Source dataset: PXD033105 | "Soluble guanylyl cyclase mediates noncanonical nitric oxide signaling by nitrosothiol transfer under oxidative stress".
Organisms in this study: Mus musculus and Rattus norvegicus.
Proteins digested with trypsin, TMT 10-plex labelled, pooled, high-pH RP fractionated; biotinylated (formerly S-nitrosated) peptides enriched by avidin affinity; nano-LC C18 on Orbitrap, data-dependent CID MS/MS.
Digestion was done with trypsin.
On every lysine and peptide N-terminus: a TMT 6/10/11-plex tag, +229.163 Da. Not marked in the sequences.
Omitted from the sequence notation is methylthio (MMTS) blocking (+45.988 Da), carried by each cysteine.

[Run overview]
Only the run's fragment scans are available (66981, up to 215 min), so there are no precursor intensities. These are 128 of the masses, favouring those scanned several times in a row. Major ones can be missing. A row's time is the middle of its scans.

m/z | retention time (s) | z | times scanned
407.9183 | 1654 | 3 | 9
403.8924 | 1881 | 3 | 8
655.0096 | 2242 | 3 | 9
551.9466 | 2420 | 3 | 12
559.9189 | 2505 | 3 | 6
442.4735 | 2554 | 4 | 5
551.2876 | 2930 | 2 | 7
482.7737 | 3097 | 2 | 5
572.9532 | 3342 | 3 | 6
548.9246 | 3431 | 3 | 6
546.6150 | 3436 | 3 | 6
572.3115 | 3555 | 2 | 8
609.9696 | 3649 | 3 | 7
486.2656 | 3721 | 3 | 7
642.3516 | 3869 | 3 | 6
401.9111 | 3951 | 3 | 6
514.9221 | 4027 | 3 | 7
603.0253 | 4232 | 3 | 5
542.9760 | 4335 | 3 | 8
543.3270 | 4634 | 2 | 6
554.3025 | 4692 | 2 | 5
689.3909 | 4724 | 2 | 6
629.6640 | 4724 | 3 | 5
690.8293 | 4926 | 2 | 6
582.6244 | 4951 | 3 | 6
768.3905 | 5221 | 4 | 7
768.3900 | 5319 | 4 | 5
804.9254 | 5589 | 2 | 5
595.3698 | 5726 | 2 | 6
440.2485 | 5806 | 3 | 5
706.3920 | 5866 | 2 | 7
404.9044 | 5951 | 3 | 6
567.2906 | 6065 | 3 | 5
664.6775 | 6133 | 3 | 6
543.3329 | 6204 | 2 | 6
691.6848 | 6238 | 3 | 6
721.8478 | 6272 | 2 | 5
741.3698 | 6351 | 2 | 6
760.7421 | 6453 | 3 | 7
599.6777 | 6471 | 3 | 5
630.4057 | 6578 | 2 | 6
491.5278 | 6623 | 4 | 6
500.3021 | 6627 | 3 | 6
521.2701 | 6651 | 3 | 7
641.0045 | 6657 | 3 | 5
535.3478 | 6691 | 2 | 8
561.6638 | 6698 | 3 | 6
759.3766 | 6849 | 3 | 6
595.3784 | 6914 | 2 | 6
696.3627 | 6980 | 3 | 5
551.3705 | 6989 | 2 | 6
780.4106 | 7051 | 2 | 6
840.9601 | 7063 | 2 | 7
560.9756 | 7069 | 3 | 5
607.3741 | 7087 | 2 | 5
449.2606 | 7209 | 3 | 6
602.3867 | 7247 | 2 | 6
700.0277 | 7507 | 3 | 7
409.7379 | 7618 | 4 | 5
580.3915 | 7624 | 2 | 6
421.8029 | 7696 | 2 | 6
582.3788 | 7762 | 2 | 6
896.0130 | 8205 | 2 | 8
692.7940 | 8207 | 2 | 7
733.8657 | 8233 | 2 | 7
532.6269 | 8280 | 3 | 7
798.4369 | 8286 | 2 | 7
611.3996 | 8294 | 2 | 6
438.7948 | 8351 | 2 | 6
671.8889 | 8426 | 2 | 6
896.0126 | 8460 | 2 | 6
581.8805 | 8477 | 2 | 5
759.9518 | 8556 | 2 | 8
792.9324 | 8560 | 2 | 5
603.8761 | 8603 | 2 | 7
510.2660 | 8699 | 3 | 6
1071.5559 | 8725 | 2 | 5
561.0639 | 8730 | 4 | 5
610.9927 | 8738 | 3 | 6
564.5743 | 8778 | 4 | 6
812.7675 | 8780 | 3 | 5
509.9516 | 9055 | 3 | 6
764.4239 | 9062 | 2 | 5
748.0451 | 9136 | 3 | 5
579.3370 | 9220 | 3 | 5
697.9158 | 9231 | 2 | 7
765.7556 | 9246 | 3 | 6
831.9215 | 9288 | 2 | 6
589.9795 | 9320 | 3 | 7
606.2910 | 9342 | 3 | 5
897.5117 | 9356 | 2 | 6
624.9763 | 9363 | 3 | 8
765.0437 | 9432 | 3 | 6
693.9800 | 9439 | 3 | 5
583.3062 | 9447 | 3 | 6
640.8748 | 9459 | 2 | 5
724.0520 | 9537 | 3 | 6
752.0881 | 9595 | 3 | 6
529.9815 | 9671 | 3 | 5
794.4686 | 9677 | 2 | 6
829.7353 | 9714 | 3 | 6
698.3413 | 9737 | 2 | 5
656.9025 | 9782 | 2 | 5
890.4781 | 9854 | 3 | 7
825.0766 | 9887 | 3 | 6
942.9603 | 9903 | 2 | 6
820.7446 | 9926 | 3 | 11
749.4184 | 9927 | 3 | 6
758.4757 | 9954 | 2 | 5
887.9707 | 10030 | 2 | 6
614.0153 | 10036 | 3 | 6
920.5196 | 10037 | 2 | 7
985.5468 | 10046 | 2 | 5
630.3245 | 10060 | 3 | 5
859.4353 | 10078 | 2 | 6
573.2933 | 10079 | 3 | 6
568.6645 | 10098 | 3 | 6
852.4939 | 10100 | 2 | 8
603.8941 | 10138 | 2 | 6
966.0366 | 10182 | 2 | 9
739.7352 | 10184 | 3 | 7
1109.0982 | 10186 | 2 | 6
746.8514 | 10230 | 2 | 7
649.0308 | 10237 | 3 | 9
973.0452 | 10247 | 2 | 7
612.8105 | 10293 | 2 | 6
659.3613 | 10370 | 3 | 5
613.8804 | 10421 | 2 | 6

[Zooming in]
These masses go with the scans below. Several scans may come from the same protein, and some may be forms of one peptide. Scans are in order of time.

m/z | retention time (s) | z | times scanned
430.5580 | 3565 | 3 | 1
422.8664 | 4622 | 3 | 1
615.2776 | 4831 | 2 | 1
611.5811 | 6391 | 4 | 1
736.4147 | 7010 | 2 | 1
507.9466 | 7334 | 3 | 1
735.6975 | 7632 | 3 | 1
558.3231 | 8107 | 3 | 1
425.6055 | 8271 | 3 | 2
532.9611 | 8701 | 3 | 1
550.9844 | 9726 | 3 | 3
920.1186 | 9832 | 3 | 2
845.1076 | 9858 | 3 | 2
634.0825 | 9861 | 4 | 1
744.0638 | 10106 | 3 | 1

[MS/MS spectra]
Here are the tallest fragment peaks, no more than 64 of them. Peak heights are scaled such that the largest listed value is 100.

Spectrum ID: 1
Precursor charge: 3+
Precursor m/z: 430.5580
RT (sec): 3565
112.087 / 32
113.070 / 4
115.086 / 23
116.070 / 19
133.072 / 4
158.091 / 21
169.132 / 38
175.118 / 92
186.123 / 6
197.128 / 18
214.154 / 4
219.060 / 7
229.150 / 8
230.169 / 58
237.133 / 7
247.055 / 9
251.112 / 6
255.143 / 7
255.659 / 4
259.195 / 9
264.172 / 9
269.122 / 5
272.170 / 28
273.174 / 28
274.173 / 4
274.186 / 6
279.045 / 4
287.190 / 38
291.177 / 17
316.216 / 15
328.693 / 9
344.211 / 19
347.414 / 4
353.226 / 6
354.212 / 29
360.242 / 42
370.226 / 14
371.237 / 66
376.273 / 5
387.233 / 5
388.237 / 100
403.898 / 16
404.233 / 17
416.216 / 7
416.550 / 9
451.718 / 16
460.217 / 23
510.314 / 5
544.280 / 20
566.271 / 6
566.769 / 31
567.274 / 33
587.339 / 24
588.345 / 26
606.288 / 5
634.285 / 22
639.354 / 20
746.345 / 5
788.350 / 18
Peptide call: GTPCERPVR
Certainty: 99%
From: Choline-phosphate cytidylyltransferase A (Pcyt1a, P19836, Rattus norvegicus)
Fragment matches: 388.237 b2, 175.118 y1, 371.237 y3, 230.169 intact tag, 360.242 a2, 287.190 b1, 169.132 int. PV-CO, 112.087 Imm-R-NH3, 354.212 y3-NH3, 460.217 b6++, 634.285 b4, 158.091 y1-NH3, 639.354 y5-NH3, 788.350 y6-NH3, 197.128 int. PV, 451.718 y7++, 370.226 b2-H2O, 264.172 y4++, 247.055 int. PC, 259.195 a1, 328.693 y5++, 219.060 int. PC-CO, 274.186 y2, 186.123 y3++, 353.226 y3-H2O, 606.288 a4, 510.314 y4-NH3, 279.045 int. CE, 255.659 y4-NH3++

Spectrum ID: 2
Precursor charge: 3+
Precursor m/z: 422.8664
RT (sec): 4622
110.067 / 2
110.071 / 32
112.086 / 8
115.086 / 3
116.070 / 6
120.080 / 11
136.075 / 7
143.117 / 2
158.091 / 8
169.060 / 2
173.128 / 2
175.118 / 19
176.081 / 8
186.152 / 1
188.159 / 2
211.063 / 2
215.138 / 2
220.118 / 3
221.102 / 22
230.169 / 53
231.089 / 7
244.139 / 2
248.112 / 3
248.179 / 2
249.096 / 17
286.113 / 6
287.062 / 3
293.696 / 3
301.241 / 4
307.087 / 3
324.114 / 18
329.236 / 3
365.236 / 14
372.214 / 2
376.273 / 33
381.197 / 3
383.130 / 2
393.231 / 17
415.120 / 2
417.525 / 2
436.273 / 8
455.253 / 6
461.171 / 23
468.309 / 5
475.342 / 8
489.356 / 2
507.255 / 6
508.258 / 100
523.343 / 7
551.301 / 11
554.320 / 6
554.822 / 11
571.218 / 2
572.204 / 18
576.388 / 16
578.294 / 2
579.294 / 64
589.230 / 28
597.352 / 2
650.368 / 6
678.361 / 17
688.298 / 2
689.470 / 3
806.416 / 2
Peptide call: YDAVQHCR
Certainty: 99%
From: Choline-phosphate cytidylyltransferase A (Pcyt1a, P19836, Rattus norvegicus)
Fragment matches: 508.258 b2, 579.294 b3, 230.169 intact tag, 110.071 Imm-H, 589.230 y4, 461.171 y3, 175.118 y1, 324.114 y2, 572.204 y4-NH3, 393.231 b1, 678.361 b4, 365.236 a1, 551.301 a3, 158.091 y1-NH3, 112.086 Imm-R-NH3, 136.075 Imm-Y, 231.089 y3++, 650.368 a4, 307.087 y2-NH3, 287.062 int. HC, 688.298 y5, 571.218 y4-H2O, 806.416 b5, 415.120 int. QHC

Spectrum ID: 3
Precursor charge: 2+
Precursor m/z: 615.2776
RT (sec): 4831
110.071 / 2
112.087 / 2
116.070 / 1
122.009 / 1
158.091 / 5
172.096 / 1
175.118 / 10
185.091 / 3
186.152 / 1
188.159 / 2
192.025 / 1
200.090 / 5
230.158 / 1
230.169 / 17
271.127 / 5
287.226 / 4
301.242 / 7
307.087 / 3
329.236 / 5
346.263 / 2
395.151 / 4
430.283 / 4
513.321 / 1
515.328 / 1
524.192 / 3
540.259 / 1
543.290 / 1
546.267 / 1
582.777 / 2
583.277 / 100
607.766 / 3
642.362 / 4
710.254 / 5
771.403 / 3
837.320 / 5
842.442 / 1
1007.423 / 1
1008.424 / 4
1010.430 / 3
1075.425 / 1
Peptide call: VTM(ox)EEACR
Certainty: 99%
From: Choline-phosphate cytidylyltransferase A (Pcyt1a, P19836, Rattus norvegicus)
Fragment matches: 583.277 prec-CH4SO++, 230.169 intact tag, 175.118 y1, 301.242 a1, 329.236 b1, 158.091 y1-NH3, 837.320 y7-CH4SO, 642.362 b4-CH4SO, 430.283 b2, 395.151 y3, 771.403 b5-CH4SO, 524.192 y4, 307.087 y2-NH3, 112.087 Imm-R-NH3, 842.442 b6-CH4SO, 513.321 b3-CH4SO

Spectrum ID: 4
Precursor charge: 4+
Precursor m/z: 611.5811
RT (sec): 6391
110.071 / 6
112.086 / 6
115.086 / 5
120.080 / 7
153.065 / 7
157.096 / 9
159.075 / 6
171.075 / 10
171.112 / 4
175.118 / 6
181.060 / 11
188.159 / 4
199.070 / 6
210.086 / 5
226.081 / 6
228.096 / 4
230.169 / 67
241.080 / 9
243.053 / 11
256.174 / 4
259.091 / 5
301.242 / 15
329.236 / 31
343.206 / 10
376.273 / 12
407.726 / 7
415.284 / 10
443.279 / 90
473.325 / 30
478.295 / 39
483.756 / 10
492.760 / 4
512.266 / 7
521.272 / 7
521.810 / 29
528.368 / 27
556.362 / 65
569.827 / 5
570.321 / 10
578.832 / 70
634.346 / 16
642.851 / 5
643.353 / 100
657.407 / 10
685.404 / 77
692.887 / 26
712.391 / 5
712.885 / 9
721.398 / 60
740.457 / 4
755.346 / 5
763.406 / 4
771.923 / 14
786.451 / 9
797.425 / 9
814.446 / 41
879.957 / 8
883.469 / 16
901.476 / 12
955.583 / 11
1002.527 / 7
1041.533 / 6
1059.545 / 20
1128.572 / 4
Peptide call: VNLEESTGVENSPTGARPK
Certainty: 99%
From: Sec1 family domain-containing protein 1 (Scfd1, Q62991, Rattus norvegicus)
Fragment matches: 643.353 y10++, 443.279 b2, 685.404 b4, 578.832 y9++, 230.169 intact tag, 556.362 b3, 721.398 y12++, 814.446 b5, 478.295 y7++, 329.236 b1, 473.325 y2, 521.810 y8++, 528.368 a3, 692.887 y11++, 1059.545 b8, 634.346 y10-H2O++, 883.469 b6-H2O, 301.242 a1, 771.923 y13++, 376.273 y1, 901.476 b6, 955.583 y7, 657.407 a4, 415.284 a2, 570.321 y9-NH3++, 241.080 int. EE-H2O, 797.425 b5-NH3, 157.096 int. GV, 786.451 a5, 712.885 y12-NH3++, 879.957 y15++, 1002.527 b7, 159.075 int. TG, 1041.533 b8-H2O, 112.086 Imm-R-NH3, 259.091 int. EE, 712.391 y12-H2O++, 569.827 y9-H2O++, 763.406 y13-NH3++, 740.457 y5-NH3

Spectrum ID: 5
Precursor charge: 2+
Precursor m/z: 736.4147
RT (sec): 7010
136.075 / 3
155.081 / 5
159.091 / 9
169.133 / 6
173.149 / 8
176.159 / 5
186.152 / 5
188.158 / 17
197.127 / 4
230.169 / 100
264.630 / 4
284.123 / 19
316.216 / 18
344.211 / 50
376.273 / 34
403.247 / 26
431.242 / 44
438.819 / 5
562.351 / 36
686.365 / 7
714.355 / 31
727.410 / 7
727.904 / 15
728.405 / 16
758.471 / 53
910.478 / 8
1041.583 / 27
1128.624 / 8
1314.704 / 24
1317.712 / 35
Peptide call: NSPGEPVWK
Certainty: 99%
From: Sec1 family domain-containing protein 1 (Scfd1, Q62991, Rattus norvegicus)
Fragment matches: 230.169 intact tag, 758.471 y4, 344.211 b1, 431.242 b2, 562.351 y2, 376.273 y1, 714.355 b5, 1041.583 y7, 403.247 a2, 284.123 int. PGE, 316.216 a1, 728.405 prec-NH3++ isotope, 727.904 prec-NH3++, 159.091 Imm-W, 910.478 b7, 1128.624 y8, 686.365 a5, 727.410 prec-H2O++, 169.133 int. PV-CO, 155.081 int. PG, 197.127 int. PV

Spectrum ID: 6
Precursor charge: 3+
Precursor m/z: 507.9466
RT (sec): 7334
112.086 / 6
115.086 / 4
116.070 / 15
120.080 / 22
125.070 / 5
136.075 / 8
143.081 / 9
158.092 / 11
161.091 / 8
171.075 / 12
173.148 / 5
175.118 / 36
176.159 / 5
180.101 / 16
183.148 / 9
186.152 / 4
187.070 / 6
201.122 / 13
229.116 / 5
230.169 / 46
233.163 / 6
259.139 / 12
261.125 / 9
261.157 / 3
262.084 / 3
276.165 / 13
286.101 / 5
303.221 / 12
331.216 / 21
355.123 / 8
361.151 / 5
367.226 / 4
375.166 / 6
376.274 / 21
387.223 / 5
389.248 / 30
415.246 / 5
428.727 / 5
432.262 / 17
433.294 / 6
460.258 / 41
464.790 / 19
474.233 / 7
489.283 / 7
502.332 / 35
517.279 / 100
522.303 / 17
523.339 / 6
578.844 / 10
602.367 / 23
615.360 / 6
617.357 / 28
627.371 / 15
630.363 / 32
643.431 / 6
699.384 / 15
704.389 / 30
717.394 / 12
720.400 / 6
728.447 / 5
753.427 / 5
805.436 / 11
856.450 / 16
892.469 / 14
Peptide call: TEGISTSDIITR
Certainty: 99%
From: Choline-phosphate cytidylyltransferase A (Pcyt1a, P19836, Rattus norvegicus) (or a close relative)
Fragment matches: 517.279 b3, 230.169 intact tag, 460.258 b2, 175.118 y1, 502.332 y4, 630.363 b4, 704.389 y6, 389.248 y3, 617.357 y5, 602.367 a4, 331.216 b1, 432.262 a2, 699.384 b5-H2O, 892.469 y8, 276.165 y2, 201.122 int. IS, 717.394 b5, 259.139 y2-NH3, 303.221 a1, 805.436 y7, 158.092 y1-NH3, 489.283 a3, 112.086 Imm-R-NH3, 187.070 int. EG, 229.116 int. DI

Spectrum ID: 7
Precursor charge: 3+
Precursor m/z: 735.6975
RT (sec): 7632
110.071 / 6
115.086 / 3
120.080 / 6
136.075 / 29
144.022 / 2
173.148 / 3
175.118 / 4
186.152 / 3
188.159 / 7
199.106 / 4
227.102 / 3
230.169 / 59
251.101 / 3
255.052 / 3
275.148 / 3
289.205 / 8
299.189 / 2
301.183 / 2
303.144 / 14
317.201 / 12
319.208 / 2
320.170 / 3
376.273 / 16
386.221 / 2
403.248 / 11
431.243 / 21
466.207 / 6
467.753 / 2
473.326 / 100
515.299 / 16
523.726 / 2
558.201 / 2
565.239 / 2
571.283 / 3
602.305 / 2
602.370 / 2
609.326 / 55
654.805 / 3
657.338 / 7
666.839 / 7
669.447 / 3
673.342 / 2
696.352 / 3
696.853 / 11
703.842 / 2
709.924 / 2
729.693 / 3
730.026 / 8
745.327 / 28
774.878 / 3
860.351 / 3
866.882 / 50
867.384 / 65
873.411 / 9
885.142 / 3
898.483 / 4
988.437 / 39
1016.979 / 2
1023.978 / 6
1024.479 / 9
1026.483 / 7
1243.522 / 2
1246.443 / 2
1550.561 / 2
Peptide call: SNPETDDYRYFDPK
Certainty: 99%
From: Sec1 family domain-containing protein 1 (Scfd1, Q62991, Rattus norvegicus)
Fragment matches: 473.326 y2, 867.384 b12++ isotope, 230.169 intact tag, 609.326 y7++, 866.882 b12++, 988.437 b7, 136.075 Imm-Y, 431.243 b2, 376.273 y1, 317.201 b1, 403.248 a2, 873.411 b6, 730.026 prec-NH3+++, 289.205 a1, 657.338 b4, 666.839 y8++, 120.080 Imm-F, 199.106 int. PE-CO, 898.483 y5, 227.102 int. PE, 774.878 y10++, 320.170 int. YR, 729.693 prec-H2O+++, 558.201 int. PETDD

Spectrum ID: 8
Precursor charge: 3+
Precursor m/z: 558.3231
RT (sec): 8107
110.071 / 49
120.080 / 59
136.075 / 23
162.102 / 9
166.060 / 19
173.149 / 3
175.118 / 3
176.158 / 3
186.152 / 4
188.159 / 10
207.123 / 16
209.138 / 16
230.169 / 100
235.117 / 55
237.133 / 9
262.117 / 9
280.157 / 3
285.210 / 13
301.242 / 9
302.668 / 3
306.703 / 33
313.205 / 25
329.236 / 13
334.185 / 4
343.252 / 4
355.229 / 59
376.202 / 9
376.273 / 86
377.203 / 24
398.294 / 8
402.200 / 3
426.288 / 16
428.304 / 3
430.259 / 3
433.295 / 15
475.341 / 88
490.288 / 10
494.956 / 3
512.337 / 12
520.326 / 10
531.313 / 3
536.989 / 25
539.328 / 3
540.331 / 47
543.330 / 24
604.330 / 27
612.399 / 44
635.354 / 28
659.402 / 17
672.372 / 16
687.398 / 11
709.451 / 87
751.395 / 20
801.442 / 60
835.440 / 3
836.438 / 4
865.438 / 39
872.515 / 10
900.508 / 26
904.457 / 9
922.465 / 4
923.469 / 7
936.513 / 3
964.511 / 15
Peptide call: M(ox)LNFNVPHVK
Certainty: 99%
From: Sec1 family domain-containing protein 1 (Scfd1, Q62991, Rattus norvegicus)
Fragment matches: 230.169 intact tag, 475.341 y2, 709.451 y4, 376.273 y1, 801.442 b5-CH4SO, 355.229 y4++, 120.080 Imm-F, 235.117 int. PH, 110.071 Imm-H, 540.331 b3-CH4SO, 612.399 y3, 865.438 b5, 306.703 y3++, 604.330 b3, 900.508 b6-CH4SO, 536.989 prec-CH4SO+++, 377.203 b1, 751.395 b4, 207.123 int. PH-CO, 209.138 int. HV-CO, 426.288 b2-CH4SO, 964.511 b6, 687.398 b4-CH4SO, 490.288 b2, 262.117 int. NF, 237.133 int. HV, 334.185 int. VPH, 936.513 a6

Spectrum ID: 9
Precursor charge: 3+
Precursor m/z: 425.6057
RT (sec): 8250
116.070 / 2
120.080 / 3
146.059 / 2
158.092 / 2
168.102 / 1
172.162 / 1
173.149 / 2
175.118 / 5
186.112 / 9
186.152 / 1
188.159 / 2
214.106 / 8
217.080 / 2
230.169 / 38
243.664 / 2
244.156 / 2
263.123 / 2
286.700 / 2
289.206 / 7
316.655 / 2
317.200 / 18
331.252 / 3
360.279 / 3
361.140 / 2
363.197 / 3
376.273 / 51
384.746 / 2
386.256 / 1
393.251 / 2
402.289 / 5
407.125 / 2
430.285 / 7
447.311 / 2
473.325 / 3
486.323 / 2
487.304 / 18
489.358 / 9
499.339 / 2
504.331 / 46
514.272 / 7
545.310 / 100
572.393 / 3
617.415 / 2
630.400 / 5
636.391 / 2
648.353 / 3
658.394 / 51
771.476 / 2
Peptide call: SIDLIQK
Certainty: 85%
Could also be: SLDLIQK, 10%
These differ only by I and L, which have the same mass.
From: Choline-phosphate cytidylyltransferase A (Pcyt1a, P19836, Rattus norvegicus) (or a close relative)
Fragment matches for the leading candidate: 545.310 b3, 658.394 b4, 376.273 y1, 504.331 y2, 230.169 intact tag, 487.304 y2-NH3, 317.200 b1, 430.285 b2, 289.206 a1, 402.289 a2, 630.400 a4, 486.323 y2-H2O, 617.415 y3, 771.476 b5, 244.156 y2-NH3++

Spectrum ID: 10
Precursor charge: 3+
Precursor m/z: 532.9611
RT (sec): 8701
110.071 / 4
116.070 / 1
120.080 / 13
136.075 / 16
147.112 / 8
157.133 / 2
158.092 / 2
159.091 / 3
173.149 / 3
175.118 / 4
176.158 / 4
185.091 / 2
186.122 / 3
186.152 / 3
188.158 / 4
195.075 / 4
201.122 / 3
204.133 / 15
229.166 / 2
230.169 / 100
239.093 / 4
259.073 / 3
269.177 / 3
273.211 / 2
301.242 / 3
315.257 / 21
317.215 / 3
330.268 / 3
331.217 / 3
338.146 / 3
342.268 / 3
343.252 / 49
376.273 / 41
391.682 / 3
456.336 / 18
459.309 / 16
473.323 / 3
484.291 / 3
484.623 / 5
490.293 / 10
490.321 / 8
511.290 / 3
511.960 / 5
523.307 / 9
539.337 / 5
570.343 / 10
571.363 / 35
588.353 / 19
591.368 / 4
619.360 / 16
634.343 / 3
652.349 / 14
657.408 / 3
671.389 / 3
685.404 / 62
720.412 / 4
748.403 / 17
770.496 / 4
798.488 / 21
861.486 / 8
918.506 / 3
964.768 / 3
Peptide call: ILDNLM(ox)EM(ox)K
Certainty: 99%
From: Sec1 family domain-containing protein 1 (Scfd1, Q62991, Rattus norvegicus)
Fragment matches: 230.169 intact tag, 685.404 b4, 343.252 b1, 376.273 y1, 571.363 b3, 315.257 a1, 798.488 b5, 588.353 y3-CH4SO, 456.336 b2, 459.309 y2-CH4SO, 652.349 y3, 523.307 y2, 770.496 a5, 634.343 y3-H2O, 657.408 a4, 391.682 y4-NH3++

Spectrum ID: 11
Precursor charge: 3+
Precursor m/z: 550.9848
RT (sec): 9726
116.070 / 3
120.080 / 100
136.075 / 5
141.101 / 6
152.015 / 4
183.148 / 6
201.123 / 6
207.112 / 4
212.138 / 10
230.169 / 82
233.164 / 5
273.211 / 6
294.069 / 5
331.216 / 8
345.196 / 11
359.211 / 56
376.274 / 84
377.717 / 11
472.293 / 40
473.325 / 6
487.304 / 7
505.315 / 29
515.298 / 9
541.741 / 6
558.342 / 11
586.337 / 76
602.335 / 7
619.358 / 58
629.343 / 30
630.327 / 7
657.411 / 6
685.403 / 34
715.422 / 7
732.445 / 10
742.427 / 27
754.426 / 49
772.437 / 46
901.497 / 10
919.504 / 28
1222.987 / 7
Peptide call: ELNVSFINEK
Certainty: 99%
From: Choline-phosphate cytidylyltransferase A (Pcyt1a, P19836, Rattus norvegicus) (or a close relative)
Fragment matches: 120.080 Imm-F, 376.274 y1, 230.169 intact tag, 586.337 b3, 619.358 y3, 359.211 b1, 754.426 b5-H2O, 772.437 b5, 472.293 b2, 685.403 b4, 505.315 y2, 919.504 b6, 558.342 a3, 901.497 b6-H2O, 732.445 y4, 331.216 a1, 602.335 y3-NH3, 715.422 y4-NH3, 487.304 y2-H2O, 657.411 a4

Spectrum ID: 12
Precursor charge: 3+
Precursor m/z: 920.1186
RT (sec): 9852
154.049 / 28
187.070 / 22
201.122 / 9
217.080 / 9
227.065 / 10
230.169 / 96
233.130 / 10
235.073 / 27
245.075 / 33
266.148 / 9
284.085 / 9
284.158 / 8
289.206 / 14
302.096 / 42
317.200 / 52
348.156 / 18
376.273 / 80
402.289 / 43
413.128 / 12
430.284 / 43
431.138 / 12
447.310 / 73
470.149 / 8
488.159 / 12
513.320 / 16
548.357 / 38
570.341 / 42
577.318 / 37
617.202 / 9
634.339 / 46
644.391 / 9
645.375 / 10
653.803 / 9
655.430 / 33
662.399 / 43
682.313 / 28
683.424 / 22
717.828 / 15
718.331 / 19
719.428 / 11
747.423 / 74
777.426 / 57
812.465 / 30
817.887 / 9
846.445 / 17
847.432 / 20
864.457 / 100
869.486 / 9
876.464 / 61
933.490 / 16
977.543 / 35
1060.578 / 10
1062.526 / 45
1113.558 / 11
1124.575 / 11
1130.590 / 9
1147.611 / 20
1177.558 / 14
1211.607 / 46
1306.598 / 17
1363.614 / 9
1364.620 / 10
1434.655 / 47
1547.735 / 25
Peptide call: SIM(ox)GLEGEDEGAISM(ox)LSDNTAK
Certainty: 99%
From: Sec1 family domain-containing protein 1 (Scfd1, Q62991, Rattus norvegicus)
Fragment matches: 864.457 y6, 230.169 intact tag, 376.273 y1, 747.423 b5, 447.310 y2, 876.464 b6, 777.426 y5, 317.200 b1, 1434.655 b12, 634.339 b4, 1211.607 y9, 1062.526 b8, 402.289 a2, 430.284 b2, 662.399 y4, 302.096 int. GED, 570.341 b4-CH4SO, 548.357 y3, 577.318 b3, 977.543 y7, 245.075 int. ED, 812.465 b6-CH4SO, 235.073 int. SM(ox), 1547.735 b13, 683.424 b5-CH4SO, 187.070 int. EG, 847.432 y6-NH3, 1147.611 y9-CH4SO, 348.156 int. ISM(ox), 1306.598 b10, 846.445 y6-H2O, 513.320 b3-CH4SO, 933.490 b7, 1177.558 b9, 289.206 a1, 431.138 int. EGED, 719.428 a5, 1124.575 y8, 1113.558 b9-CH4SO, 1060.578 y8-CH4SO, 645.375 y4-NH3, 1364.620 b11 isotope, 227.065 int. ED-H2O, 1363.614 b11, 217.080 int. ED-CO, 644.391 y4-H2O, 201.122 int. IS, 869.486 b7-CH4SO, 284.085 int. GED-H2O

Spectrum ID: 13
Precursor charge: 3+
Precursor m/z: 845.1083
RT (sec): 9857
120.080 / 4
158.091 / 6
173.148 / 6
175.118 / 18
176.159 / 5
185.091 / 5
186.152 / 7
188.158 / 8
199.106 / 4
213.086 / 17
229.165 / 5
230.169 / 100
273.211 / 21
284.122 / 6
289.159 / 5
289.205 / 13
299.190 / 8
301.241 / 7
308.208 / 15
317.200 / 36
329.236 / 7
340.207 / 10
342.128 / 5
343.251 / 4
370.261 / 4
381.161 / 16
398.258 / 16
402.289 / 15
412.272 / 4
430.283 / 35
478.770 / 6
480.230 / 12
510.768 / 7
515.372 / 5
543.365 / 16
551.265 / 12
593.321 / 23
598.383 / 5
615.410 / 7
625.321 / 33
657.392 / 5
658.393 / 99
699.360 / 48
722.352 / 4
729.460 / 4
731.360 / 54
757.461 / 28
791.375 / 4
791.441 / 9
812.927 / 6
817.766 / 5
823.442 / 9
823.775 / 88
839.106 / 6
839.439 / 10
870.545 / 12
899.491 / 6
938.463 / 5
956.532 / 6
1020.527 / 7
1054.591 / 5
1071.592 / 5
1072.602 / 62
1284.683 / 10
Peptide call: SLLDVISDPDAGTPEDKM(ox)R
Certainty: 99%
From: Sec1 family domain-containing protein 1 (Scfd1, Q62991, Rattus norvegicus)
Fragment matches: 230.169 intact tag, 658.393 b4, 823.775 prec-CH4SO+++, 1072.602 b8, 731.360 y11++, 699.360 y11-CH4SO++, 317.200 b1, 430.283 b2, 625.321 y9++, 757.461 b5, 593.321 y9-CH4SO++, 175.118 y1, 213.086 int. DP, 543.365 b3, 308.208 y3-CH4SO++, 402.289 a2, 289.205 a1, 870.545 b6, 1284.683 b10, 839.439 prec-NH3+++, 340.207 y3++, 615.410 y3-CH4SO, 510.768 y6++, 1020.527 y6, 478.770 y6-CH4SO++, 956.532 y6-CH4SO, 839.106 prec-H2O+++, 284.122 int. PDA, 158.091 y1-NH3, 938.463 y15++, 185.091 int. DP-CO, 1054.591 b8-H2O, 515.372 a3, 342.128 int. PED, 722.352 y11-H2O++, 199.106 int. TP, 412.272 b2-H2O

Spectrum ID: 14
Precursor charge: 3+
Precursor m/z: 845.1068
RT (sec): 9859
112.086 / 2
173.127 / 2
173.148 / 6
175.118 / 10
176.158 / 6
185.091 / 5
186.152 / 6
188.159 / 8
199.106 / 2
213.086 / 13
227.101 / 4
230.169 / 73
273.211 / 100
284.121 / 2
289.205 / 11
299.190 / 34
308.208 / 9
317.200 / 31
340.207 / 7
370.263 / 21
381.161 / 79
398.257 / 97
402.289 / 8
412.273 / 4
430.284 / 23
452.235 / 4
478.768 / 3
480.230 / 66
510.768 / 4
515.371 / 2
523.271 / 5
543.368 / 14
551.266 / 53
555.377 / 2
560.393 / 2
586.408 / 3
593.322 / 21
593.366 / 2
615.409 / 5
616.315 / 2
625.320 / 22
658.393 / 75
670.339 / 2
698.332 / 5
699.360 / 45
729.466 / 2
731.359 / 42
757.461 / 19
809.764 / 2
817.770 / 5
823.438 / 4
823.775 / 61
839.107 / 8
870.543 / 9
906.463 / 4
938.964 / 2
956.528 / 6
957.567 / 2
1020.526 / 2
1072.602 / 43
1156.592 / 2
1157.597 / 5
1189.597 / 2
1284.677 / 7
The same precursor as scan 13 and at about the same time. The peaks in common include scan 13's b8, b10, y1, y3++, y6, y6++, y9++ and y11++.
Peptide call: SLLDVISDPDAGTPEDKM(ox)R
Certainty: 99%
From: Sec1 family domain-containing protein 1 (Scfd1, Q62991, Rattus norvegicus)
Fragment matches: 658.393 b4, 230.169 intact tag, 823.775 prec-CH4SO+++, 699.360 y11-CH4SO++, 1072.602 b8, 731.359 y11++, 317.200 b1, 430.284 b2, 625.320 y9++, 593.322 y9-CH4SO++, 757.461 b5, 543.368 b3, 289.205 a1, 175.118 y1, 308.208 y3-CH4SO++, 870.543 b6, 402.289 a2, 839.107 prec-H2O+++, 340.207 y3++, 1284.677 b10, 956.528 y6-CH4SO, 615.409 y3-CH4SO, 510.768 y6++, 412.273 b2-H2O, 478.768 y6-CH4SO++, 729.466 a5, 1020.526 y6, 616.315 y9-H2O++, 957.567 b7, 284.121 int. PDA, 112.086 Imm-R-NH3, 515.371 a3

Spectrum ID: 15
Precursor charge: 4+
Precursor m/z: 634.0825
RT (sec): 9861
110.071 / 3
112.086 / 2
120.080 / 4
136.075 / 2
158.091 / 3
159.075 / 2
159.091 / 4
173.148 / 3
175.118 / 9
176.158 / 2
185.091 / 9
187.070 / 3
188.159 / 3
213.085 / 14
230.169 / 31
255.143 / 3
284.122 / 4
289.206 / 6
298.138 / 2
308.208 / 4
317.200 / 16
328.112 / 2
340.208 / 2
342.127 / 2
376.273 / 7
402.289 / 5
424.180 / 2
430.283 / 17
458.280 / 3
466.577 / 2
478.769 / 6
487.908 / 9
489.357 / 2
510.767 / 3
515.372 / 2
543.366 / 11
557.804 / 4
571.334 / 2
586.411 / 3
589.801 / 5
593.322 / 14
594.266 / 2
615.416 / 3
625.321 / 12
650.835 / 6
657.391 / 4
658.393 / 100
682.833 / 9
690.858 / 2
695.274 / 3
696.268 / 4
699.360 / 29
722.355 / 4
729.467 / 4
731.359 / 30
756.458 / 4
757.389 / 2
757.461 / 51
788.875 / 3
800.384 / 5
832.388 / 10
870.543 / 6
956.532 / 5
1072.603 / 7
Same neutral mass as scan 13, in a different charge state and at about the same time. The peaks in common include that scan's b5, b6, b8, y1, y3++, y6++, y9++ and y11++.
Peptide call: SLLDVISDPDAGTPEDKM(ox)R
Certainty: 99%
From: Sec1 family domain-containing protein 1 (Scfd1, Q62991, Rattus norvegicus)
Fragment matches: 658.393 b4, 757.461 b5, 230.169 intact tag, 731.359 y11++, 699.360 y11-CH4SO++, 430.283 b2, 317.200 b1, 213.085 int. DP, 593.322 y9-CH4SO++, 625.321 y9++, 543.366 b3, 832.388 y13++, 175.118 y1, 682.833 y10++, 487.908 y11+++, 185.091 int. DP-CO, 1072.603 b8, 650.835 y10-CH4SO++, 478.769 y6-CH4SO++, 870.543 b6, 289.206 a1, 956.532 y6-CH4SO, 800.384 y13-CH4SO++, 402.289 a2, 589.801 y8++, 284.122 int. PDA, 722.355 y11-H2O++, 729.467 a5, 308.208 y3-CH4SO++, 557.804 y8-CH4SO++, 510.767 y6++, 788.875 y12++, 187.070 int. DA, 158.091 y1-NH3, 515.372 a3, 340.208 y3++, 159.075 int. GT, 328.112 int. DPD, 112.086 Imm-R-NH3, 342.127 int. PED

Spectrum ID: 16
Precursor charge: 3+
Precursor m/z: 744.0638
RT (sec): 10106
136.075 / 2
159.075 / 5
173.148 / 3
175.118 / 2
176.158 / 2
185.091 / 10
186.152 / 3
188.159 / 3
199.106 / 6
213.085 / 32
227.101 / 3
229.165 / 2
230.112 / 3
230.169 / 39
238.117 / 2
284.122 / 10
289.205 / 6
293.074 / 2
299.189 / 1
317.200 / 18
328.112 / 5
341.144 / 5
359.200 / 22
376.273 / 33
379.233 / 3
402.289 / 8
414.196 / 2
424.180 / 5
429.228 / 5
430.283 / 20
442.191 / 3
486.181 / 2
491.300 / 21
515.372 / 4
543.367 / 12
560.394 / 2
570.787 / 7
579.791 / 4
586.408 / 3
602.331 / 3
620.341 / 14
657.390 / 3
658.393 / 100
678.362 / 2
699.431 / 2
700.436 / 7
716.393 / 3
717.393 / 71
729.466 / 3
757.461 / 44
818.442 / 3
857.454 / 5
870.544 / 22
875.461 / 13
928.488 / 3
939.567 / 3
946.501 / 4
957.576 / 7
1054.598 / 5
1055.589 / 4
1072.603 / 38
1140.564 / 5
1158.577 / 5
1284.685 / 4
Compared with scan 14, this peptide measures about 303.13 Da lighter. The peaks in common include scan 14's b2, b3, b4, b5, b6, b7, b8 and b10. Moved by the same mass, divided by the ion's charge: that scan's y6 to 717.393 (y4 here), y6++ to 359.200 (y4++ here), y11++ to 579.791 (y9++ here).
Peptide call: SLLDVISDPDAGTPEDK
Certainty: 99%
From: Sec1 family domain-containing protein 1 (Scfd1, Q62991, Rattus norvegicus)
Fragment matches: 658.393 b4, 717.393 y4, 757.461 b5, 230.169 intact tag, 1072.603 b8, 376.273 y1, 213.085 int. DP, 359.200 y4++, 870.544 b6, 491.300 y2, 430.283 b2, 317.200 b1, 620.341 y3, 875.461 y6, 543.367 b3, 185.091 int. DP-CO, 284.122 int. PDA, 402.289 a2, 570.787 y9-H2O++, 957.576 b7, 289.205 a1, 199.106 int. TP, 1158.577 y9, 857.454 y6-H2O, 1054.598 b8-H2O, 328.112 int. DPD, 429.228 y6-H2O++, 1140.564 y9-H2O, 341.144 int. PDAG, 159.075 int. GT, 1284.685 b10, 946.501 y7, 515.372 a3, 579.791 y9++, 818.442 y5, 227.101 int. PE, 230.112 int. AGT, 729.466 a5, 939.567 b7-H2O, 928.488 y7-H2O, 442.191 int. PDAGT, 602.331 y3-H2O

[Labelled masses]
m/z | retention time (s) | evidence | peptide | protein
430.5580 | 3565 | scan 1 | GTPCERPVR | Pcyt1a
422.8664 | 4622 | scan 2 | YDAVQHCR | Pcyt1a
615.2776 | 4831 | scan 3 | VTM(ox)EEACR | Pcyt1a
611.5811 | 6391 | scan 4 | VNLEESTGVENSPTGARPK | Scfd1
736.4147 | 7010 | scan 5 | NSPGEPVWK | Scfd1
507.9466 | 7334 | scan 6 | TEGISTSDIITR | Pcyt1a (or a close relative)
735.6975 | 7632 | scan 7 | SNPETDDYRYFDPK | Scfd1
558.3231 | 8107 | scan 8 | M(ox)LNFNVPHVK | Scfd1
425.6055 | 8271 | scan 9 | SIDLIQK | Pcyt1a (or a close relative)
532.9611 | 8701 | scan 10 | ILDNLM(ox)EM(ox)K | Scfd1
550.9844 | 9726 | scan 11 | ELNVSFINEK | Pcyt1a (or a close relative)
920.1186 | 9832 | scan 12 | SIM(ox)GLEGEDEGAISM(ox)LSDNTAK | Scfd1
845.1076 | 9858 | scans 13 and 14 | SLLDVISDPDAGTPEDKM(ox)R | Scfd1
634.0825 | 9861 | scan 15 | SLLDVISDPDAGTPEDKM(ox)R | Scfd1
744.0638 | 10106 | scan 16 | SLLDVISDPDAGTPEDK | Scfd1

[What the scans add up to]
- Scans 1, 2, 3, 6, 9 and 11: 6 peptides of Choline-phosphate cytidylyltransferase A (Pcyt1a, P19836, Rattus norvegicus). These scans cover residues 62-78, 133-140, 197-208, 229-238 and 271-277 of its 367 residues. 3 of the peptides could also come from a close relative.
- Scans 4, 5, 7, 8, 10, 12, 13, 14, 15 and 16: 8 peptides of Sec1 family domain-containing protein 1 (Scfd1, Q62991, Rattus norvegicus). These scans cover residues 21-39, 287-305, 355-376, 432-450 and 545-567 of its 637 residues.